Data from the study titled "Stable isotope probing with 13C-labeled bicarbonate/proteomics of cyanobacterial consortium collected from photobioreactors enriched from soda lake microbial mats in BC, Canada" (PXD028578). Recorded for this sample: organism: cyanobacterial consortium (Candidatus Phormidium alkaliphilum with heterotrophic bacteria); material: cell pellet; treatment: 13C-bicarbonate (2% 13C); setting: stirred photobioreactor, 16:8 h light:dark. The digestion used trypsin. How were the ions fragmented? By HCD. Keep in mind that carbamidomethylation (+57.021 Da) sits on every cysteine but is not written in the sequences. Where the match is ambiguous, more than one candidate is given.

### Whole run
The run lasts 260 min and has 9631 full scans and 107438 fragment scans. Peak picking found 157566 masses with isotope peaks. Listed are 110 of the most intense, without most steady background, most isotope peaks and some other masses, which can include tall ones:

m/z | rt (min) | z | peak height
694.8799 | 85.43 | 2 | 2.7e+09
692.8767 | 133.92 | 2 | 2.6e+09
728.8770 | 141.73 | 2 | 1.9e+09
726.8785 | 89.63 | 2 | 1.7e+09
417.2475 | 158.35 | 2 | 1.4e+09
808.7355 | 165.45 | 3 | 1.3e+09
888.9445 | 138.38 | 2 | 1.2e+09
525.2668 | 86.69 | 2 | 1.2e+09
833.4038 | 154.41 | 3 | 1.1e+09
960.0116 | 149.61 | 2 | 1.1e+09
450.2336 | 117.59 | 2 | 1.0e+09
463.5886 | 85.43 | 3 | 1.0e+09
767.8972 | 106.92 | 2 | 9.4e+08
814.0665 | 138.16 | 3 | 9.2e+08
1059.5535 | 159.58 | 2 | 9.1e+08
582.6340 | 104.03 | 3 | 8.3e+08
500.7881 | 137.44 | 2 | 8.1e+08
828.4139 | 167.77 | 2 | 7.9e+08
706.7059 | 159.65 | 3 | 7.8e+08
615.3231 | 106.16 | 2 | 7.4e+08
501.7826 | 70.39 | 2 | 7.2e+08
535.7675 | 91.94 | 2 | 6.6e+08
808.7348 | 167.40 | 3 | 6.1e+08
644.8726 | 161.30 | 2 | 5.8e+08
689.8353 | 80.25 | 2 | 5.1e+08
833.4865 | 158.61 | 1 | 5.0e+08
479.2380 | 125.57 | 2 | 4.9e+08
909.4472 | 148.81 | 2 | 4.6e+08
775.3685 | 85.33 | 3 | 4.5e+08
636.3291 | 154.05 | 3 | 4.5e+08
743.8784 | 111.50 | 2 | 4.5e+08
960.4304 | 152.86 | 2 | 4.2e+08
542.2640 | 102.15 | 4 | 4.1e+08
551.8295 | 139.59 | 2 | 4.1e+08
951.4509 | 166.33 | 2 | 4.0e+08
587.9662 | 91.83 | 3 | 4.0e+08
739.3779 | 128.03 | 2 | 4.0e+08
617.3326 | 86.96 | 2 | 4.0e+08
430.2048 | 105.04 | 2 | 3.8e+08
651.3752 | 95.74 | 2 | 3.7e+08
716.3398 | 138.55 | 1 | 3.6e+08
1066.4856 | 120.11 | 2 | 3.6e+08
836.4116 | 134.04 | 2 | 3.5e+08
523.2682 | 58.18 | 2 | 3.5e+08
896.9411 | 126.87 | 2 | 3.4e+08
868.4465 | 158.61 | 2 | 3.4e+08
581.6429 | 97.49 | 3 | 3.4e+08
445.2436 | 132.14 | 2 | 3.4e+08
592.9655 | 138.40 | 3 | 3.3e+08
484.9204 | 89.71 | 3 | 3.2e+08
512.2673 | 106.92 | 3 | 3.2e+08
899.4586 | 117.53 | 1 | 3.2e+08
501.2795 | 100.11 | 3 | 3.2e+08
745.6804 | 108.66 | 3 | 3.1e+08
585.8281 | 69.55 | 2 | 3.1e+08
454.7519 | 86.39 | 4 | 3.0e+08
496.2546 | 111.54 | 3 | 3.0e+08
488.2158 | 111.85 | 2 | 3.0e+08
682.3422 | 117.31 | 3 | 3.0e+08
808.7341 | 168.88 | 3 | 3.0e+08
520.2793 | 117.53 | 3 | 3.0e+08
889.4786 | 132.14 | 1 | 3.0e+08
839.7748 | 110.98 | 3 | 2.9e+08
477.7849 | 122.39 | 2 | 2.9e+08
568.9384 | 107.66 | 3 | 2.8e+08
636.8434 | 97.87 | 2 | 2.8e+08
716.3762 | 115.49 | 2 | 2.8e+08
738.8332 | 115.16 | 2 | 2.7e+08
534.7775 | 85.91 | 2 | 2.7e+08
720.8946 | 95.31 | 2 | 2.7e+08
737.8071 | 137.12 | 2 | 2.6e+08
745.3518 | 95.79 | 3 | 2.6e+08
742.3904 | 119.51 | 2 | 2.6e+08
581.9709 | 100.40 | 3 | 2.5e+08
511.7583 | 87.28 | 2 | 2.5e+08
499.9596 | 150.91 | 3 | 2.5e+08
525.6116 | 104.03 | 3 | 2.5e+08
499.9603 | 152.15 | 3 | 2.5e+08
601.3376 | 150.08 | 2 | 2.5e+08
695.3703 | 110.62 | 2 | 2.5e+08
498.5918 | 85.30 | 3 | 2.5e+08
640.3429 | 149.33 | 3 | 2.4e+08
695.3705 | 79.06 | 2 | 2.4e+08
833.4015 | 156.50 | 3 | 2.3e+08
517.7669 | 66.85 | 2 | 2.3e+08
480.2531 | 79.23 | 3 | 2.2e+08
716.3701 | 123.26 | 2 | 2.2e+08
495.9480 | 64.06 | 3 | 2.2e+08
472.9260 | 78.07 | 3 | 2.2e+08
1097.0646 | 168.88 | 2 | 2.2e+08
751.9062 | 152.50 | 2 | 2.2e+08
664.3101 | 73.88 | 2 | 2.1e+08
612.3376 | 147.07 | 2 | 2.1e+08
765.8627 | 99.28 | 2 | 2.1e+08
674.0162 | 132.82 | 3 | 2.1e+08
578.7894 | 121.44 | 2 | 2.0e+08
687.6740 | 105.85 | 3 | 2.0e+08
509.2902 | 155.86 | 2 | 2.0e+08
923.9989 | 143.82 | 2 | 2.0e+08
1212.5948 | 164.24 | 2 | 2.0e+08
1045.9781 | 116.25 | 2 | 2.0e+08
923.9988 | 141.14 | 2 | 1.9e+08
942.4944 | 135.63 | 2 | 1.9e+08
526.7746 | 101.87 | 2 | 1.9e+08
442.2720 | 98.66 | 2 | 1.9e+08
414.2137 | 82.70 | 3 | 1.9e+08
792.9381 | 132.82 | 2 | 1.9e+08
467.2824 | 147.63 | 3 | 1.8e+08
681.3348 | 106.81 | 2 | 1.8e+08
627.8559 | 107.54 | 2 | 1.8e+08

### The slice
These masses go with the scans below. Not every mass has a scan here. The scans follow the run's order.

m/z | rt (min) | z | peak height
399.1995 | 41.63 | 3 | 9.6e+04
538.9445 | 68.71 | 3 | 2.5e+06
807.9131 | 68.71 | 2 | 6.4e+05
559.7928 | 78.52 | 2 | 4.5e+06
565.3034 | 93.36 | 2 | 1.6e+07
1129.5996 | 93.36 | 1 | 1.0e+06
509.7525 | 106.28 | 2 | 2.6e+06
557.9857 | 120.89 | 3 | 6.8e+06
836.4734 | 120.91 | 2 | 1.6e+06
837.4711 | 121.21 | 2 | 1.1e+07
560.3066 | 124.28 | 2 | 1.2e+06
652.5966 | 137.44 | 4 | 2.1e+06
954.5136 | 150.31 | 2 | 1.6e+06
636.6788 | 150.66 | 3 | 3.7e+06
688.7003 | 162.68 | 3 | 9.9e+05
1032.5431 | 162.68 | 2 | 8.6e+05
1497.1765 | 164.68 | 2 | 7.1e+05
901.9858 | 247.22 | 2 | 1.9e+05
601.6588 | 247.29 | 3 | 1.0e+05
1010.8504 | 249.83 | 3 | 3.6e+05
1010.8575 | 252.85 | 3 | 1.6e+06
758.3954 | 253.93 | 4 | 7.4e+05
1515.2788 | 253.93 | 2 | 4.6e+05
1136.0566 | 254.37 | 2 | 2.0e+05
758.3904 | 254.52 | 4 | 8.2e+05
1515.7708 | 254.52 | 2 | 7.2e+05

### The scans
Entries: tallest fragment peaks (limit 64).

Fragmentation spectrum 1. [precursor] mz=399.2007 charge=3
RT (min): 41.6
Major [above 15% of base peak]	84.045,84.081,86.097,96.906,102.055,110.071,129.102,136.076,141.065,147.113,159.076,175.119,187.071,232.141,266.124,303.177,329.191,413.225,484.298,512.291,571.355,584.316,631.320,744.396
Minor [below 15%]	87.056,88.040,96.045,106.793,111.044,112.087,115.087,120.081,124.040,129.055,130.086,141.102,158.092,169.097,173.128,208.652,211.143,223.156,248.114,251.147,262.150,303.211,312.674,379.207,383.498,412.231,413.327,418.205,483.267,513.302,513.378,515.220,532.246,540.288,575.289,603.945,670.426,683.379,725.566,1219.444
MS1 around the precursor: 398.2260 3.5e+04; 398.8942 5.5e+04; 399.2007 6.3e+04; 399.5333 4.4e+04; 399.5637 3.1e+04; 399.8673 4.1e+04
Peak assignments:
E-H2O immonium: 84.045
L/I immonium: 86.097
N immonium: 87.056
D immonium: 88.040
E immonium: 102.055
H immonium: 110.071
R-NH3 immonium: 112.087
y1-NH3: 158.092
a2: 159.076
y1: 175.119
b2: 187.071
y2: 232.141
internal GAH: 266.124
y3: 303.177
internal GAHL: 379.207
y4: 418.205
y5-NH3: 515.220
y5: 532.246
y6: 631.320
y7: 744.396
Proposed peptide: GEGAHLVNDAGR [near certain]

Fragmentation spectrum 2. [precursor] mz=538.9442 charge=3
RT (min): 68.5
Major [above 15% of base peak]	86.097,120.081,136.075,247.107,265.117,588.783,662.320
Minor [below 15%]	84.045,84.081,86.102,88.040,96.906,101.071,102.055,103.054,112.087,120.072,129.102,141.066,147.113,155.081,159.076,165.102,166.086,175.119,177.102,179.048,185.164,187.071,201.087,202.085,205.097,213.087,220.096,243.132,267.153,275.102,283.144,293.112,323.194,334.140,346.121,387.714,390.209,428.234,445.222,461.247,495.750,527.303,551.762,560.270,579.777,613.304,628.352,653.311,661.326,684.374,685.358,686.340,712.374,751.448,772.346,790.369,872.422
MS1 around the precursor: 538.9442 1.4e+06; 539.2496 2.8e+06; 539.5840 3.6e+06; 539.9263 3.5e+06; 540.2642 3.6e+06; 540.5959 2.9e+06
Peak assignments:
E-H2O immonium: 84.045
L/I immonium: 86.097
Q immonium: 101.071
E immonium: 102.055
R-NH3 immonium: 112.087
y1: 175.119
b3-H2O: 267.153
y3: 390.209
y4: 461.247
b6: 613.304
y6: 661.326
a7: 684.374
b7: 712.374
y7: 790.369
Proposed peptide: GRAEAQVLEAEASQR [near certain]

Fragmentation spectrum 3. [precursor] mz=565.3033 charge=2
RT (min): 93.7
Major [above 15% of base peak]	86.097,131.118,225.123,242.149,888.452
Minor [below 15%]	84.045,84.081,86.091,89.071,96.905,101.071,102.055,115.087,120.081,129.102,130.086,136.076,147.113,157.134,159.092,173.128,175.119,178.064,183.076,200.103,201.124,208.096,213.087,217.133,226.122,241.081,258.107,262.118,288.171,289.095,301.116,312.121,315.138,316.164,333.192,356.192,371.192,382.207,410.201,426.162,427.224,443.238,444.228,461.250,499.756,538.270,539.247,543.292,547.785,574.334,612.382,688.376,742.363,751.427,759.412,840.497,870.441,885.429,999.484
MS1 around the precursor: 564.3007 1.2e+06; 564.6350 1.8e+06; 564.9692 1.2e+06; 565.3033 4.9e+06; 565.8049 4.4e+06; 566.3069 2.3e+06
Peak assignments:
E-H2O immonium: 84.045
K-NH3 immonium: 84.081
L/I immonium: 86.097
Q immonium: 101.071
E immonium: 102.055
y1-H2O: 129.102
y1-NH3: 130.086
y1: 147.113
W immonium: 159.092
b2-NH3: 225.123
b2: 242.149
internal QE: 258.107
y2-NH3: 316.164
y2: 333.192
internal NLQ: 356.192
b3: 371.192
y3-H2O: 443.238
y3-NH3: 444.228
y3: 461.250
y8-H2O++: 499.756
b5-NH3: 539.247
y4: 574.334
y5: 688.376
y6: 759.412
y7-H2O: 870.441
y7: 888.452
y8-NH3: 999.484
Proposed peptide: LQEANLQWK [near certain]

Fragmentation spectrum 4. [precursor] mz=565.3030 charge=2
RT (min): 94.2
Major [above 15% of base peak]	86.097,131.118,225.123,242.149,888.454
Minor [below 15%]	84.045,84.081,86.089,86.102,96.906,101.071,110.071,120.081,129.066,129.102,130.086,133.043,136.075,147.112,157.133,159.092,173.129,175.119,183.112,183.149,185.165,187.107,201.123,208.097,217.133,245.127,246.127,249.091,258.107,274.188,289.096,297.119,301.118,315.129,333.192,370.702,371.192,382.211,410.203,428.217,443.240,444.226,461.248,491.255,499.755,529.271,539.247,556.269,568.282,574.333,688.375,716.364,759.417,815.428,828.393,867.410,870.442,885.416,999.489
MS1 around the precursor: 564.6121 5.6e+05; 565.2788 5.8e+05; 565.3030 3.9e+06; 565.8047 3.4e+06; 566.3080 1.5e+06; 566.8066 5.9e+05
Same precursor as scan 3. Shared peaks include scan 3's b3, y1, y2, y3, y4, y5, y6 and y7.
Peak assignments:
E-H2O immonium: 84.045
K-NH3 immonium: 84.081
L/I immonium: 86.097
Q immonium: 101.071
y1-H2O: 129.102
y1-NH3: 130.086
y1: 147.112
W immonium: 159.092
b2-NH3: 225.123
b2: 242.149
internal QE: 258.107
internal EAN-H2O: 297.119
internal EAN: 315.129
y2: 333.192
b3: 371.192
y3-H2O: 443.240
y3-NH3: 444.226
y3: 461.248
y8-H2O++: 499.755
b5-NH3: 539.247
b5: 556.269
y4: 574.333
y5: 688.375
y6: 759.417
y7-H2O: 870.442
y7: 888.454
y8-NH3: 999.489
Proposed peptide: LQEANLQWK [near certain]

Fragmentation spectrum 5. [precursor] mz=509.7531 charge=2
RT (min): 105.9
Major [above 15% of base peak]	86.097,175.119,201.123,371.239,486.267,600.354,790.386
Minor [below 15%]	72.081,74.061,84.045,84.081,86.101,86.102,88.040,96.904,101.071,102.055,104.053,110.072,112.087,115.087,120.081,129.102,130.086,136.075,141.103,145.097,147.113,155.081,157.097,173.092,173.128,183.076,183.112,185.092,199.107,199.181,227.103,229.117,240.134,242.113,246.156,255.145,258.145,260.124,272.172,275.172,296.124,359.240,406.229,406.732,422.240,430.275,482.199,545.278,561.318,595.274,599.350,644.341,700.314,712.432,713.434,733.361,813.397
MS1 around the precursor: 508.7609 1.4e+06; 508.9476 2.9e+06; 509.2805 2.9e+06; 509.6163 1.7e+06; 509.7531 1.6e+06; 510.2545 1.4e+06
Peak assignments:
L/I immonium: 86.097
a1: 88.040
M immonium: 104.053
R-NH3 immonium: 112.087
y1: 175.119
a2: 201.123
b2: 229.117
y2: 246.156
a3: 258.145
y3: 359.240
y4: 430.275
y5: 561.318
y7: 733.361
y8: 790.386
Proposed peptide: DLGGDMAIAR [near certain]
Probable co-eluting peptide: SPEEKEIIIDVPR [z=3] - b2 185.092, y2 272.172, y3 371.239, y4 486.267, y5 599.350, b6 700.314, y6 712.432, b7 813.397

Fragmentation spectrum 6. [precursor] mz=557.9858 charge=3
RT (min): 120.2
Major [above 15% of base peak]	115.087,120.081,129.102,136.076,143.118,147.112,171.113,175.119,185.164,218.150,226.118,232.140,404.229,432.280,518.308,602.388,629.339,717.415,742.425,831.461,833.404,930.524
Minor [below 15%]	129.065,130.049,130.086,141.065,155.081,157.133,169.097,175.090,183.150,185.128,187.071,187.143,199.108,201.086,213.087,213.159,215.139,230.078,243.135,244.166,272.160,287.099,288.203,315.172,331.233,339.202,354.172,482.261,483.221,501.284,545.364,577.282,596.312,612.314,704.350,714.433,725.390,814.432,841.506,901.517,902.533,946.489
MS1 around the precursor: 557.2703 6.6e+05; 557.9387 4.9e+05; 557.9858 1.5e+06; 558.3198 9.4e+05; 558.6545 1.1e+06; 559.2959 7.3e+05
Peak assignments:
F immonium: 120.081
internal GA: 129.065
y1-H2O: 129.102
y1-NH3: 130.086
internal GI-CO: 143.118
y1: 147.112
internal IA-CO: 157.133
internal AP: 169.097
internal GI: 171.113
internal IA: 185.128
internal IV-CO: 185.164
internal IT-CO: 187.143
internal IV: 213.159
internal IT: 215.139
y2: 218.150
internal PQ: 226.118
internal ND: 230.078
internal GIT: 272.160
internal NDG: 287.099
b6++: 315.172
y3: 331.233
internal PQI: 339.202
b4: 404.229
y4: 432.280
b5: 501.284
y5: 545.364
y6: 602.388
b6-NH3: 612.314
b6: 629.339
a7: 714.433
y7: 717.415
b7-NH3: 725.390
b7: 742.425
y8-NH3: 814.432
y8: 831.461
y9: 930.524
Proposed peptide: KFGAPQIVNDGITIAK [near certain]

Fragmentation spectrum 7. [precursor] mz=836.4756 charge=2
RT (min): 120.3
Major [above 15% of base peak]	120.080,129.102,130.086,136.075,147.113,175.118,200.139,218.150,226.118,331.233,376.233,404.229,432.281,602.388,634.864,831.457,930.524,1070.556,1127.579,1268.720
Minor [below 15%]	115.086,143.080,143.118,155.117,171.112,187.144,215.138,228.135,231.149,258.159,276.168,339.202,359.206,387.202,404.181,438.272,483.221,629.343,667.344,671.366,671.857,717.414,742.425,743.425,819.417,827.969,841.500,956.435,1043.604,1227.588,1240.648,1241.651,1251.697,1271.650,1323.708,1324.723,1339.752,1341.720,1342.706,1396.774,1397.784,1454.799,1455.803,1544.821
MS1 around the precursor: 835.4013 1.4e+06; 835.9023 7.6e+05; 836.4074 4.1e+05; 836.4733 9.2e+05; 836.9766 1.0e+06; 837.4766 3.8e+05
Same neutral mass as scan 6, at another charge and at about the same time. Shared peaks include that scan's y1, y2, y3, y4, y6, y7, y8 and y9.
Peak assignments:
F immonium: 120.080
y1-H2O: 129.102
y1-NH3: 130.086
internal GI-CO: 143.118
y1: 147.113
internal GI: 171.112
internal IT-CO: 187.144
y2-H2O: 200.139
internal IT: 215.138
y2: 218.150
internal PQ: 226.118
b2-H2O: 258.159
b2: 276.168
y3: 331.233
internal PQI: 339.202
a4: 376.233
b4-NH3: 387.202
b4: 404.229
y4: 432.281
internal PQIV: 438.272
y6: 602.388
b6: 629.343
y12++: 634.864
internal PQIVND: 667.344
b13++: 671.366
y7: 717.414
b7: 742.425
parent-NH3++: 827.969
y8: 831.457
b8: 841.500
y9: 930.524
y10: 1043.604
b10: 1070.556
b11: 1127.579
y12-NH3: 1251.697
y12: 1268.720
b13-H2O: 1323.708
y13: 1339.752
b13: 1341.720
y14: 1396.774
y14 13C: 1397.784
b14: 1454.799
b14 13C: 1455.803
Proposed peptide: KFGAPQIVNDGITIAK [near certain]

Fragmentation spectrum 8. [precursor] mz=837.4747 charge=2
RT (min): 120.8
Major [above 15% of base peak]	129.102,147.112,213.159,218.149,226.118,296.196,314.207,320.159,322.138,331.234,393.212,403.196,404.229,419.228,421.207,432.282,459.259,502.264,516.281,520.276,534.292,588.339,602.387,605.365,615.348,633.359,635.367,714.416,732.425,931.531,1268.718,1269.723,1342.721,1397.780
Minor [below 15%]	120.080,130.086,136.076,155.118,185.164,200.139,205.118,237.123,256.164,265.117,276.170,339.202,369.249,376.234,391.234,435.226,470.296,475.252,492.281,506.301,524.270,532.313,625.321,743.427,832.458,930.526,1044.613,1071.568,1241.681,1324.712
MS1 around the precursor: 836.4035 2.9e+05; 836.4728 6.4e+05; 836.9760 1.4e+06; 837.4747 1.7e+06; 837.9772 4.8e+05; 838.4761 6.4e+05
Peak assignments:
F immonium: 120.080
y1-H2O: 129.102
y1-NH3: 130.086
y1: 147.112
y2-H2O: 200.139
y2: 218.149
b2: 276.170
y3-NH3: 314.207
y3: 331.234
a4: 376.234
b4: 404.229
y4: 432.282
y6: 602.387
y9: 930.526
y9 13C: 931.531
y12: 1268.718
y12 13C: 1269.723
Proposed peptide: KFGAPQIVNDGITIAK at M+2 [likely]; alternatively KFGAPQ[+0.9840]IVNDGITIAK at M+1 [long shot]; alternatively KFGAPQIVN[+0.9840]DGITIAK at M+1 [long shot]
Either deamidation, or the instrument picked a heavier isotope.

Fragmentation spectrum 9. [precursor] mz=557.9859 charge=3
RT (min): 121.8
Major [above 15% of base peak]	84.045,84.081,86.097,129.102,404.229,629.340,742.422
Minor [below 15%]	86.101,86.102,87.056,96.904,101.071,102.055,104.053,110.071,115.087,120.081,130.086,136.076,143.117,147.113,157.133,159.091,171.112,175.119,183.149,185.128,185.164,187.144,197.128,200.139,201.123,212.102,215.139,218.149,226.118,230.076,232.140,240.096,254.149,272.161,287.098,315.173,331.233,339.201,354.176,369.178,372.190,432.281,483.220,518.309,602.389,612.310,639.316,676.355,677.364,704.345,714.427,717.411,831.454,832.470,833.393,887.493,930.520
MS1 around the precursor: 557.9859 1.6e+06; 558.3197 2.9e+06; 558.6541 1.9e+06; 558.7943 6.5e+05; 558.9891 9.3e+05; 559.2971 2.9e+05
The same precursor as scan 6, but 2 min later. Shared peaks include scan 6's y1, y2, y3, y4, y6, y7, y8 and y9.
Peak assignments:
Q-NH3 immonium: 84.045
K-NH3 immonium: 84.081
L/I immonium: 86.097
N immonium: 87.056
Q immonium: 101.071
F immonium: 120.081
y1-H2O: 129.102
y1-NH3: 130.086
internal GI-CO: 143.117
y1: 147.113
internal IA-CO: 157.133
internal GI: 171.112
internal IA: 185.128
internal IT-CO: 187.144
internal IT-H2O: 197.128
y2-H2O: 200.139
y2-NH3: 201.123
internal IT: 215.139
y2: 218.149
internal PQ: 226.118
internal ND: 230.076
internal GIT-H2O: 254.149
internal GIT: 272.161
internal NDG: 287.098
b6++: 315.173
y3: 331.233
internal PQI: 339.201
internal GAPQ: 354.176
b4: 404.229
y4: 432.281
y6: 602.389
b6-NH3: 612.310
b6: 629.340
a7: 714.427
y7: 717.411
b7: 742.422
y8: 831.454
y9: 930.520
Proposed peptide: KFGAPQIVNDGITIAK [near certain]

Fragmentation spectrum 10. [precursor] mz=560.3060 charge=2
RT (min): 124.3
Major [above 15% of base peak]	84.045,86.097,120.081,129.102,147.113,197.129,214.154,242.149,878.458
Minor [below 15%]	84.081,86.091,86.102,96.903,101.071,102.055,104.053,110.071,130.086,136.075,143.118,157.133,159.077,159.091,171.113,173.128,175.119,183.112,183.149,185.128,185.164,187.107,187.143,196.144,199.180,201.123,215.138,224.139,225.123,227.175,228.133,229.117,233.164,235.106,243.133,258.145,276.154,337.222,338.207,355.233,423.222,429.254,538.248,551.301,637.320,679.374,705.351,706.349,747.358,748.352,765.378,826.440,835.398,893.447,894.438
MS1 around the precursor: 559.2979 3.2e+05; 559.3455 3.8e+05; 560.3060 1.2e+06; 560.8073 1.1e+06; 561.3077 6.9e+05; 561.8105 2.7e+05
Peak assignments:
E-H2O immonium: 84.045
K-NH3 immonium: 84.081
L/I immonium: 86.097
a1: 101.071
E immonium: 102.055
F immonium: 120.081
y1-H2O: 129.102
y1-NH3: 130.086
y1: 147.113
internal LL-CO: 199.180
a2: 214.154
b2-H2O: 224.139
b2-NH3: 225.123
internal LL: 227.175
internal QV: 228.133
b2: 242.149
y2-H2O: 258.145
y2: 276.154
b3-H2O: 337.222
b3-NH3: 338.207
b3: 355.233
y3: 423.222
y4: 538.248
parent-H2O++: 551.301
y5: 637.320
b6-H2O: 679.374
y6-H2O: 747.358
y6-NH3: 748.352
y6: 765.378
b7-H2O: 826.440
y7: 878.458
Proposed peptide: QLLQVDFEK [near certain]

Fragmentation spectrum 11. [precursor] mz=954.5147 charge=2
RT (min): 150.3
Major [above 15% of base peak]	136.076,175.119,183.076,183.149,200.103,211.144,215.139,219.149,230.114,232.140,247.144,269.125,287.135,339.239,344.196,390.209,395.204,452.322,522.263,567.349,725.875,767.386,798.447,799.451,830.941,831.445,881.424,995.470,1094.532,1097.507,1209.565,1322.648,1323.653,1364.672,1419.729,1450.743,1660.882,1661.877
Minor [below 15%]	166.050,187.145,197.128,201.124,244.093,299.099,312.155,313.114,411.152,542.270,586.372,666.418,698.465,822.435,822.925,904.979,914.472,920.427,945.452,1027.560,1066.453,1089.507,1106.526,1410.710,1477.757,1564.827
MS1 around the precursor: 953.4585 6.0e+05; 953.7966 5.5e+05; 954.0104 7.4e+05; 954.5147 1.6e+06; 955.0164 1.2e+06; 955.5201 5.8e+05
Peak assignments:
Y immonium: 136.076
y1: 175.119
internal PI-CO: 183.149
internal PI: 211.144
a2: 219.149
y2: 232.140
b2: 247.144
internal PIK: 339.239
b3: 344.196
y3: 395.204
internal PIKL: 452.322
y4: 542.270
internal PIKLD: 567.349
internal PIKLDV: 666.418
b6: 698.465
y12++: 725.875
y6: 767.386
y14-NH3++: 822.435
y14++: 830.941
y14++ 13C: 831.445
y7: 881.424
y8: 995.470
y9: 1094.532
y10: 1209.565
y11: 1322.648
y11 13C: 1323.653
y12: 1450.743
y14: 1660.882
y14 13C: 1661.877
Proposed peptide: VFPIKLDVNNPQFYGR at M+1 [near certain]

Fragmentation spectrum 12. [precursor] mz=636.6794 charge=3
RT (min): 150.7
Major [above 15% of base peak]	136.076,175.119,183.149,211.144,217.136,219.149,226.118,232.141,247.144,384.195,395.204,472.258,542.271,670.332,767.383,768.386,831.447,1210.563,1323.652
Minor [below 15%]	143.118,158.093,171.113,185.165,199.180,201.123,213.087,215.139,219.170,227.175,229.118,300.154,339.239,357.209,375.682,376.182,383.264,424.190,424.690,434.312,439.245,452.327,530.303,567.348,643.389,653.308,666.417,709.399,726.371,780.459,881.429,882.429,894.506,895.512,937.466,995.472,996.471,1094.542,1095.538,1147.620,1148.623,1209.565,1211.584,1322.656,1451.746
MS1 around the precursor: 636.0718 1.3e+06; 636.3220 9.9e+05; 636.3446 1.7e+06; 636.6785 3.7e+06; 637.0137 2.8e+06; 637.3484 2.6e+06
Peak assignments:
Y immonium: 136.076
y1-NH3: 158.093
y1: 175.119
internal PI-CO: 183.149
internal LD-CO: 201.123
internal PI: 211.144
a2: 219.149
internal PQ: 226.118
internal LD: 229.118
y2: 232.141
b2: 247.144
internal PIK: 339.239
y6-NH3++: 375.682
y6-NH3++ 13C: 376.182
y6++: 384.195
y3: 395.204
y4: 542.271
internal PIKLD: 567.348
y5-NH3: 653.308
internal PIKLDV: 666.417
y5: 670.332
y6: 767.383
y6 13C: 768.386
y7: 881.429
y7 13C: 882.429
y8: 995.472
y8 13C: 996.471
y9: 1094.542
y9 13C: 1095.538
y10: 1209.565
y10 13C: 1210.563
y11: 1322.656
y11 13C: 1323.652
Proposed peptide: VFPIKLDVNNPQFYGR at M+1 [very likely]; alternatively VFPIKLDVN[+0.9840]NPQFYGR [long shot]
Either deamidation, or the instrument picked a heavier isotope.

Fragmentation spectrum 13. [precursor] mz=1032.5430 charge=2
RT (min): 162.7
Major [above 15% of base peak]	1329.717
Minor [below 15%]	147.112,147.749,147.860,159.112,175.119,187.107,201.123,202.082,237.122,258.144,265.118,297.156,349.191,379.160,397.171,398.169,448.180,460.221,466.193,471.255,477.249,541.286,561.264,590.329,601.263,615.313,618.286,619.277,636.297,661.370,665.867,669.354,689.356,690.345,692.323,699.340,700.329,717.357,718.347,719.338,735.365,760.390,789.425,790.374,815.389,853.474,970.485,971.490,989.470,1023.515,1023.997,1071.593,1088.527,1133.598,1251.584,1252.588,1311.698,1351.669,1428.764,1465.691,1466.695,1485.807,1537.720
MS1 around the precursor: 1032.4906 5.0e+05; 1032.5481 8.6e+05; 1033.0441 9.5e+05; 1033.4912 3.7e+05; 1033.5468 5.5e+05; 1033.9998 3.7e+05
Peak assignments:
y1: 147.112
internal SL: 201.123
internal NS: 202.082
a2: 237.122
internal SLG: 258.144
b2: 265.118
y3: 349.191
b3: 379.160
b4-H2O: 448.180
y4-NH3: 460.221
b4: 466.193
y4: 477.249
b5-H2O: 561.264
y5: 590.329
b6-H2O: 618.286
b6-NH3: 619.277
b6: 636.297
y6: 661.370
b7-H2O: 717.357
b7-NH3: 718.347
b7: 735.365
y7: 789.425
b8-NH3: 815.389
b10-NH3: 971.490
y11: 1133.598
y13-H2O: 1311.698
y13: 1329.717
y15: 1485.807
Proposed peptide: TYNSLGVPVGSTVQAIQAMK [near certain]

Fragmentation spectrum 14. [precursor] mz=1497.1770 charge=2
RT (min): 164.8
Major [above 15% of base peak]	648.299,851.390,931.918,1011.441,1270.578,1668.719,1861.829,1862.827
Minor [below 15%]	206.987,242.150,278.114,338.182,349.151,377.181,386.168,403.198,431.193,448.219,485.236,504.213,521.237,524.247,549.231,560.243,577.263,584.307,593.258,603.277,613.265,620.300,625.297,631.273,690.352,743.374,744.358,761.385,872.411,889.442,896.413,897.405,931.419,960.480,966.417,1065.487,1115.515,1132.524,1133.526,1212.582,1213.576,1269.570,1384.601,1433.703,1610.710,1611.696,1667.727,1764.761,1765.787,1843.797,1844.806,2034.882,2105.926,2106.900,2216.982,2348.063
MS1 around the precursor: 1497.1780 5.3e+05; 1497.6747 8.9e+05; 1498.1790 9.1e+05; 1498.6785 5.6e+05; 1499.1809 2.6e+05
Peak assignments:
internal LQ: 242.150
internal NY: 278.114
y2: 338.182
internal ANY: 349.151
internal NYV: 377.181
b4: 386.168
internal ANYV: 448.219
a5: 521.237
y4: 524.247
b5: 549.231
internal PPGPED: 593.258
a6: 620.300
y5: 625.297
b6-NH3: 631.273
b6: 648.299
b7-H2O: 743.374
b7-NH3: 744.358
b7: 761.385
y7: 851.390
b8-NH3: 872.411
b8: 889.442
y17++: 931.419
b9: 960.480
y8: 966.417
y9: 1065.487
b11: 1132.524
b11 13C: 1133.526
y11: 1269.570
y11 13C: 1270.578
y12: 1384.601
y14: 1610.710
y15: 1667.727
y15 13C: 1668.719
y16: 1764.761
y17-NH3: 1844.806
y17: 1861.829
y17 13C: 1862.827
Proposed peptide: AEANYVLQAGDPPGPEDGFVDPETGEYR [near certain]

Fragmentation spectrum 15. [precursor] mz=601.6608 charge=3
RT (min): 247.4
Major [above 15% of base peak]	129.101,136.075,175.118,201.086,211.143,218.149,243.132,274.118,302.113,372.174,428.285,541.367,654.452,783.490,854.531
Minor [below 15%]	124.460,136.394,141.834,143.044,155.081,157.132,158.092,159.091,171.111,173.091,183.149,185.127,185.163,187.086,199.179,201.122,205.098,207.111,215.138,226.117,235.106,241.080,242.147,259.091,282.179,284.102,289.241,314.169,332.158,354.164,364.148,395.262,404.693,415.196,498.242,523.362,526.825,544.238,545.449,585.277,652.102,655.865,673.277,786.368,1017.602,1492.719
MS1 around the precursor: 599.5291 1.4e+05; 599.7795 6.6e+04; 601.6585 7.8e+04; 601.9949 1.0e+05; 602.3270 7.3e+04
Peak assignments:
y1-H2O: 129.101
Y immonium: 136.075
internal LA-CO: 157.132
W immonium: 159.091
internal AE-CO: 173.091
internal LP-CO: 183.149
internal LA: 185.127
internal AE: 201.086
y2-NH3: 201.122
internal YA-CO: 207.111
internal LP: 211.143
internal IE-CO: 215.138
y2: 218.149
internal YA: 235.106
internal EE-H2O: 241.080
internal IE: 243.132
internal EE: 259.091
a2: 274.118
internal PLA: 282.179
b2-H2O: 284.102
b2: 302.113
internal AEI: 314.169
internal IEE-H2O: 354.164
internal YAE: 364.148
internal IEE: 372.174
internal LPLA: 395.262
b3: 415.196
y4: 428.285
y5: 541.367
b4: 544.238
y6: 654.452
b5: 673.277
y7: 783.490
b6: 786.368
y8: 854.531
y9: 1017.602
Proposed peptide: DWIEELYAEILPLAK [very likely]

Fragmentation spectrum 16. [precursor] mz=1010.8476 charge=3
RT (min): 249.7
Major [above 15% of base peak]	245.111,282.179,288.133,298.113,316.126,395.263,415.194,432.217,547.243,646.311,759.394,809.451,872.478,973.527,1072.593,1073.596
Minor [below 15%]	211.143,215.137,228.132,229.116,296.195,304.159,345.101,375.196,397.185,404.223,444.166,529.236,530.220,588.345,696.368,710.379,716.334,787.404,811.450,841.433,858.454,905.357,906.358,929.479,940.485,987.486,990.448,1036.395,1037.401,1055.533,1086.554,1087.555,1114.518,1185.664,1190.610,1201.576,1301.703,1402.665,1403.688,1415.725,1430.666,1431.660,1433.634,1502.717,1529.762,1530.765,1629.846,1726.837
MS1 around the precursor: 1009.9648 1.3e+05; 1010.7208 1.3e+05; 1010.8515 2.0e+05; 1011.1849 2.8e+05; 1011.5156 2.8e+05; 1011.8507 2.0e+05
Peak assignments:
internal PI: 211.143
internal TI: 215.137
internal EV: 229.116
internal PIA: 282.179
a2: 288.133
b2-H2O: 298.113
y2: 304.159
b2: 316.126
internal DND: 345.101
y3: 375.196
internal PIAL: 395.263
b3-H2O: 397.185
b3: 415.194
y4: 432.217
internal VDND: 444.166
y5-H2O: 529.236
y5-NH3: 530.220
y5: 547.243
y6: 646.311
b6: 696.368
y7: 759.394
b7: 809.451
y8: 872.478
b8: 940.485
y9: 973.527
y10: 1072.593
y10 13C: 1073.596
y11: 1185.664
y14: 1529.762
y14 13C: 1530.765
Proposed peptide: EWVPIALMGGFAEVDNDLVTILVN[+0.9840]GAER at M+1 [likely]

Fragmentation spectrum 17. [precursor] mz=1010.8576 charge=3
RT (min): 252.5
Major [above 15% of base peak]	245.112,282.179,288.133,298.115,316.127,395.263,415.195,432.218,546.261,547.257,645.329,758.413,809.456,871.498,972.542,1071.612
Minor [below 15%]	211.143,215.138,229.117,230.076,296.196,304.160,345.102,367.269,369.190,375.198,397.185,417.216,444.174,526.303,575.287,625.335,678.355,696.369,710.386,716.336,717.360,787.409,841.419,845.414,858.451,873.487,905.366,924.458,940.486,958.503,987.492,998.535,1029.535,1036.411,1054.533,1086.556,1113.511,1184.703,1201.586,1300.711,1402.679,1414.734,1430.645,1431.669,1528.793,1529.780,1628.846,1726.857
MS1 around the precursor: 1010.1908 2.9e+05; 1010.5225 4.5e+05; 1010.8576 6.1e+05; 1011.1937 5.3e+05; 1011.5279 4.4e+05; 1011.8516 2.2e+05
Peak assignments:
internal PI: 211.143
internal TI: 215.138
internal EV: 229.117
internal DN: 230.076
internal PIA: 282.179
a2: 288.133
b2-H2O: 298.115
y2: 304.160
b2: 316.127
internal DND: 345.102
y3: 375.198
internal PIAL: 395.263
b3-H2O: 397.185
b3: 415.195
y4: 432.218
internal VDND: 444.174
internal PIALM: 526.303
y5: 546.261
b5: 625.335
y6: 645.329
b6-H2O: 678.355
b6: 696.369
y7: 758.413
b7: 809.456
y8: 871.498
b8: 940.486
y9: 972.542
b10: 1054.533
y10: 1071.612
y11: 1184.703
y14: 1528.793
Proposed peptide: EWVPIALMGGFAEVDNDLVTILVNGAER at M+2 [toss-up]; alternatively EWVPIALMGGFAEVDN[+0.9840]DLVTILVNGAER at M+1 [toss-up]
Either deamidation, or the instrument picked a heavier isotope.

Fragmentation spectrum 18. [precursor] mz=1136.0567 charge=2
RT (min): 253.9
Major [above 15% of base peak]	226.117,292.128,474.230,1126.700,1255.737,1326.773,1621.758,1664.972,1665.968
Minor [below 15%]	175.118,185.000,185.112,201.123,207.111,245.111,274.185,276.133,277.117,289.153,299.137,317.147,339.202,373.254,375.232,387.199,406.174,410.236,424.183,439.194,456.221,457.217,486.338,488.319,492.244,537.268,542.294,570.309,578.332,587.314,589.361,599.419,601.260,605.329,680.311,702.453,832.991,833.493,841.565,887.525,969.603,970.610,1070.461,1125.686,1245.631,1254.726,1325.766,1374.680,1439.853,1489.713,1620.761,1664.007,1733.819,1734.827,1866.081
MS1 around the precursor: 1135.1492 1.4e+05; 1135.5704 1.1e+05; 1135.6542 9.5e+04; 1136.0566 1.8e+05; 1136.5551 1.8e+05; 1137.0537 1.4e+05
Peak assignments:
y1: 175.118
b2: 277.117
y3: 375.232
b3-H2O: 406.174
b3: 424.183
y4: 488.319
b4: 537.268
y5: 589.361
y6: 702.453
y8: 887.525
y11: 1245.631
y12: 1374.680
y13: 1489.713
y14: 1620.761
y14 13C: 1621.758
y15: 1733.819
y15 13C: 1734.827
Proposed peptide: EFFILMDENEDGQLTLSIR at M+1 [near certain]

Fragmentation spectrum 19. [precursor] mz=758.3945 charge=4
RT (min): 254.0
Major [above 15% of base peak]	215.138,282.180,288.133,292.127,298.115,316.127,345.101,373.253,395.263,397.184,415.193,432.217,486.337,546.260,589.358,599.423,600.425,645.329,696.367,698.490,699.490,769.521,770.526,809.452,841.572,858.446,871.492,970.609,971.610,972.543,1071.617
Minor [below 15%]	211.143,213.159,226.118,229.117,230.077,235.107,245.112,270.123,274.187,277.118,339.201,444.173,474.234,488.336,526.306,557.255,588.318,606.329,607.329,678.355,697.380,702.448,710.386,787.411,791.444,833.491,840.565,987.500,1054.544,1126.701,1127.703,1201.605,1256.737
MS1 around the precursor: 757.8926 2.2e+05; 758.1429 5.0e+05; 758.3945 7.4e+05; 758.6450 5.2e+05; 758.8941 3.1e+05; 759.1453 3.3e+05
Peak assignments:
internal PI: 211.143
internal LV: 213.159
internal TI: 215.138
internal EV: 229.117
internal DN: 230.077
internal PIA: 282.180
a2: 288.133
b2-H2O: 298.115
b2: 316.127
internal DND: 345.101
internal PIAL: 395.263
b3-H2O: 397.184
b3: 415.193
y4: 432.217
internal VDND: 444.173
internal PIALM: 526.306
y5: 546.260
y6: 645.329
b6-H2O: 678.355
b6: 696.367
b7-H2O: 791.444
b7: 809.452
y8: 871.492
y9: 972.543
b10: 1054.544
y10: 1071.617
b11: 1201.605
Proposed peptide: EWVPIALMGGFAEVDNDLVTILVNGAER at M+2 [very likely]

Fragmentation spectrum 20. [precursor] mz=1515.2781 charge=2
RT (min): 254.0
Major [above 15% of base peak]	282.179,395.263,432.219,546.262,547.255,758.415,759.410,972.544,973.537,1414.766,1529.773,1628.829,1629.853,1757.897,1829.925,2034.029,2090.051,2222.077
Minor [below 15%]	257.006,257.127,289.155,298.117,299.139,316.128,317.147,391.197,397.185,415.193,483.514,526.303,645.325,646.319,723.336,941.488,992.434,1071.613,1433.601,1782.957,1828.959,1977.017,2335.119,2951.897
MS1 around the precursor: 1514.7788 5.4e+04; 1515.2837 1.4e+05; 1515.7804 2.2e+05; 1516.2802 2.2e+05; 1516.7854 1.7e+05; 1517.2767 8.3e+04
Peak assignments:
internal PIA: 282.179
b2-H2O: 298.117
b2: 316.128
internal PIAL: 395.263
b3-H2O: 397.185
b3: 415.193
y4: 432.219
internal PIALM: 526.303
y5: 546.262
y6: 645.325
y7: 758.415
y9: 972.544
y10: 1071.613
y13: 1414.766
y14: 1529.773
y15: 1628.829
y16: 1757.897
y17: 1828.959
y20: 2090.051
Proposed peptide: EWVPIALMGGFAEVDN[+0.9840]DLVTILVNGAER [very likely]

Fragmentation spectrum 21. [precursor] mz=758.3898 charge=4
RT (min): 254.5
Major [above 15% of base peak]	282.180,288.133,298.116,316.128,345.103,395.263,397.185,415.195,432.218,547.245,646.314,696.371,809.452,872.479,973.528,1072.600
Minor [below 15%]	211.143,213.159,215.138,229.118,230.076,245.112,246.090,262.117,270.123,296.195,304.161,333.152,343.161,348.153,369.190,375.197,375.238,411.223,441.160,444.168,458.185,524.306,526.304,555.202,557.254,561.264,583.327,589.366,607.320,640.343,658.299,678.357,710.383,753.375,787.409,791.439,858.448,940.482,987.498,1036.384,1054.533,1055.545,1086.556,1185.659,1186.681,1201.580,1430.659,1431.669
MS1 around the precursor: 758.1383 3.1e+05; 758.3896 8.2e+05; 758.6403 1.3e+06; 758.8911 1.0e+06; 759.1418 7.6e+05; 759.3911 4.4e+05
Peak assignments:
internal PI: 211.143
internal LV: 213.159
internal TI: 215.138
internal EV: 229.118
internal DN: 230.076
internal MGG: 246.090
internal GGF: 262.117
internal PIA: 282.180
a2: 288.133
b2-H2O: 298.116
y2: 304.161
b2: 316.128
internal GGFA: 333.152
internal NDL: 343.161
internal DND: 345.103
internal FAE: 348.153
y3: 375.197
internal PIAL: 395.263
b3-H2O: 397.185
b3: 415.195
y4: 432.218
internal VDND: 444.168
internal EVDN: 458.185
internal PIALM: 526.304
y5: 547.245
internal PIALMG: 583.327
b5-H2O: 607.320
y6: 646.314
b6-H2O: 678.357
b6: 696.371
b7-H2O: 791.439
b7: 809.452
y8: 872.479
y9: 973.528
b10: 1054.533
b10 13C: 1055.545
y10: 1072.600
Proposed peptide: EWVPIALMGGFAEVDNDLVTILVN[+0.9840]GAER at M+1 [very likely]

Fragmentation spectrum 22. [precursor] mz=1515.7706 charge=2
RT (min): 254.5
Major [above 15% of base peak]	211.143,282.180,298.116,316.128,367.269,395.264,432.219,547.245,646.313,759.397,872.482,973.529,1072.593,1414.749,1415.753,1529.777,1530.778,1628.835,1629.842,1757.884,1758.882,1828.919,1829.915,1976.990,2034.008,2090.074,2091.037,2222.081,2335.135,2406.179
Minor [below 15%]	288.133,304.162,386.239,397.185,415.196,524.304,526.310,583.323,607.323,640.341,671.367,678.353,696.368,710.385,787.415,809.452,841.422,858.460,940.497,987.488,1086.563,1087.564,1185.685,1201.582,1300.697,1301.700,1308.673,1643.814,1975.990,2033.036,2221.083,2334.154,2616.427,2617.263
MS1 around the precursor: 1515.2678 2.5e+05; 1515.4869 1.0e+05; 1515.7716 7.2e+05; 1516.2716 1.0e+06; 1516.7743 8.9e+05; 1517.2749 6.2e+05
Peak assignments:
internal PI: 211.143
internal PIA: 282.180
a2: 288.133
b2-H2O: 298.116
y2: 304.162
b2: 316.128
internal PIAL: 395.264
b3-H2O: 397.185
b3: 415.196
y4: 432.219
y5: 547.245
internal PIALMG: 583.323
b5-H2O: 607.323
y6: 646.313
b6-H2O: 678.353
b6: 696.368
y7: 759.397
b7: 809.452
y8: 872.482
b8: 940.497
y9: 973.529
y10: 1072.593
y11: 1185.685
y12: 1300.697
y12 13C: 1301.700
y13: 1414.749
y13 13C: 1415.753
y14: 1529.777
y14 13C: 1530.778
y15: 1628.835
y15 13C: 1629.842
y16: 1757.884
y16 13C: 1758.882
y17: 1828.919
y17 13C: 1829.915
y18: 1975.990
y18 13C: 1976.990
y21: 2221.083
y21 13C: 2222.081
y22: 2334.154
Proposed peptide: EWVPIALMGGFAEVDNDLVTILVN[+0.9840]GAER at M+1 [likely]

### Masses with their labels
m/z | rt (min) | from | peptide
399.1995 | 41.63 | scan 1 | GEGAHLVNDAGR
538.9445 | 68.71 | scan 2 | GRAEAQVLEAEASQR
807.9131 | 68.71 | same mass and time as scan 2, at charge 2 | GRAEAQVLEAEASQR
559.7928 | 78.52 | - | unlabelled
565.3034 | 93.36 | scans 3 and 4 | LQEANLQWK
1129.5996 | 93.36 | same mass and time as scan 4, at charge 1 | LQEANLQWK
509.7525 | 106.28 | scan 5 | DLGGDMAIAR
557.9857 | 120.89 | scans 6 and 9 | KFGAPQIVNDGITIAK
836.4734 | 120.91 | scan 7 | KFGAPQIVNDGITIAK
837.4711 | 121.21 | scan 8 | KFGAPQIVNDGITIAK at M+2 (uncertain)
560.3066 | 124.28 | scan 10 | QLLQVDFEK
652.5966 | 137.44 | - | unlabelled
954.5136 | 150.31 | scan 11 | VFPIKLDVNNPQFYGR at M+1
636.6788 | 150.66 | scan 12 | VFPIKLDVNNPQFYGR at M+1
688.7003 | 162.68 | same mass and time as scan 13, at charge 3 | TYNSLGVPVGSTVQAIQAMK
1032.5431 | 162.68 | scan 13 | TYNSLGVPVGSTVQAIQAMK
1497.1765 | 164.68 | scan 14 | AEANYVLQAGDPPGPEDGFVDPETGEYR
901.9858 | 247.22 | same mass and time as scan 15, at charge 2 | DWIEELYAEILPLAK
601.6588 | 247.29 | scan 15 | DWIEELYAEILPLAK
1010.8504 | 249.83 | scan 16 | EWVPIALMGGFAEVDNDLVTILVN[+0.9840]GAER at M+1 (uncertain)
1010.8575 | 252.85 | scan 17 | EWVPIALMGGFAEVDNDLVTILVNGAER at M+2 (uncertain)
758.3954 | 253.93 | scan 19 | EWVPIALMGGFAEVDNDLVTILVNGAER at M+2
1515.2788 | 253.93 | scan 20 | EWVPIALMGGFAEVDN[+0.9840]DLVTILVNGAER
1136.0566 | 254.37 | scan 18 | EFFILMDENEDGQLTLSIR at M+1
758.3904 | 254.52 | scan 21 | EWVPIALMGGFAEVDNDLVTILVN[+0.9840]GAER at M+1
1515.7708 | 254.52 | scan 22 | EWVPIALMGGFAEVDNDLVTILVN[+0.9840]GAER at M+1 (uncertain)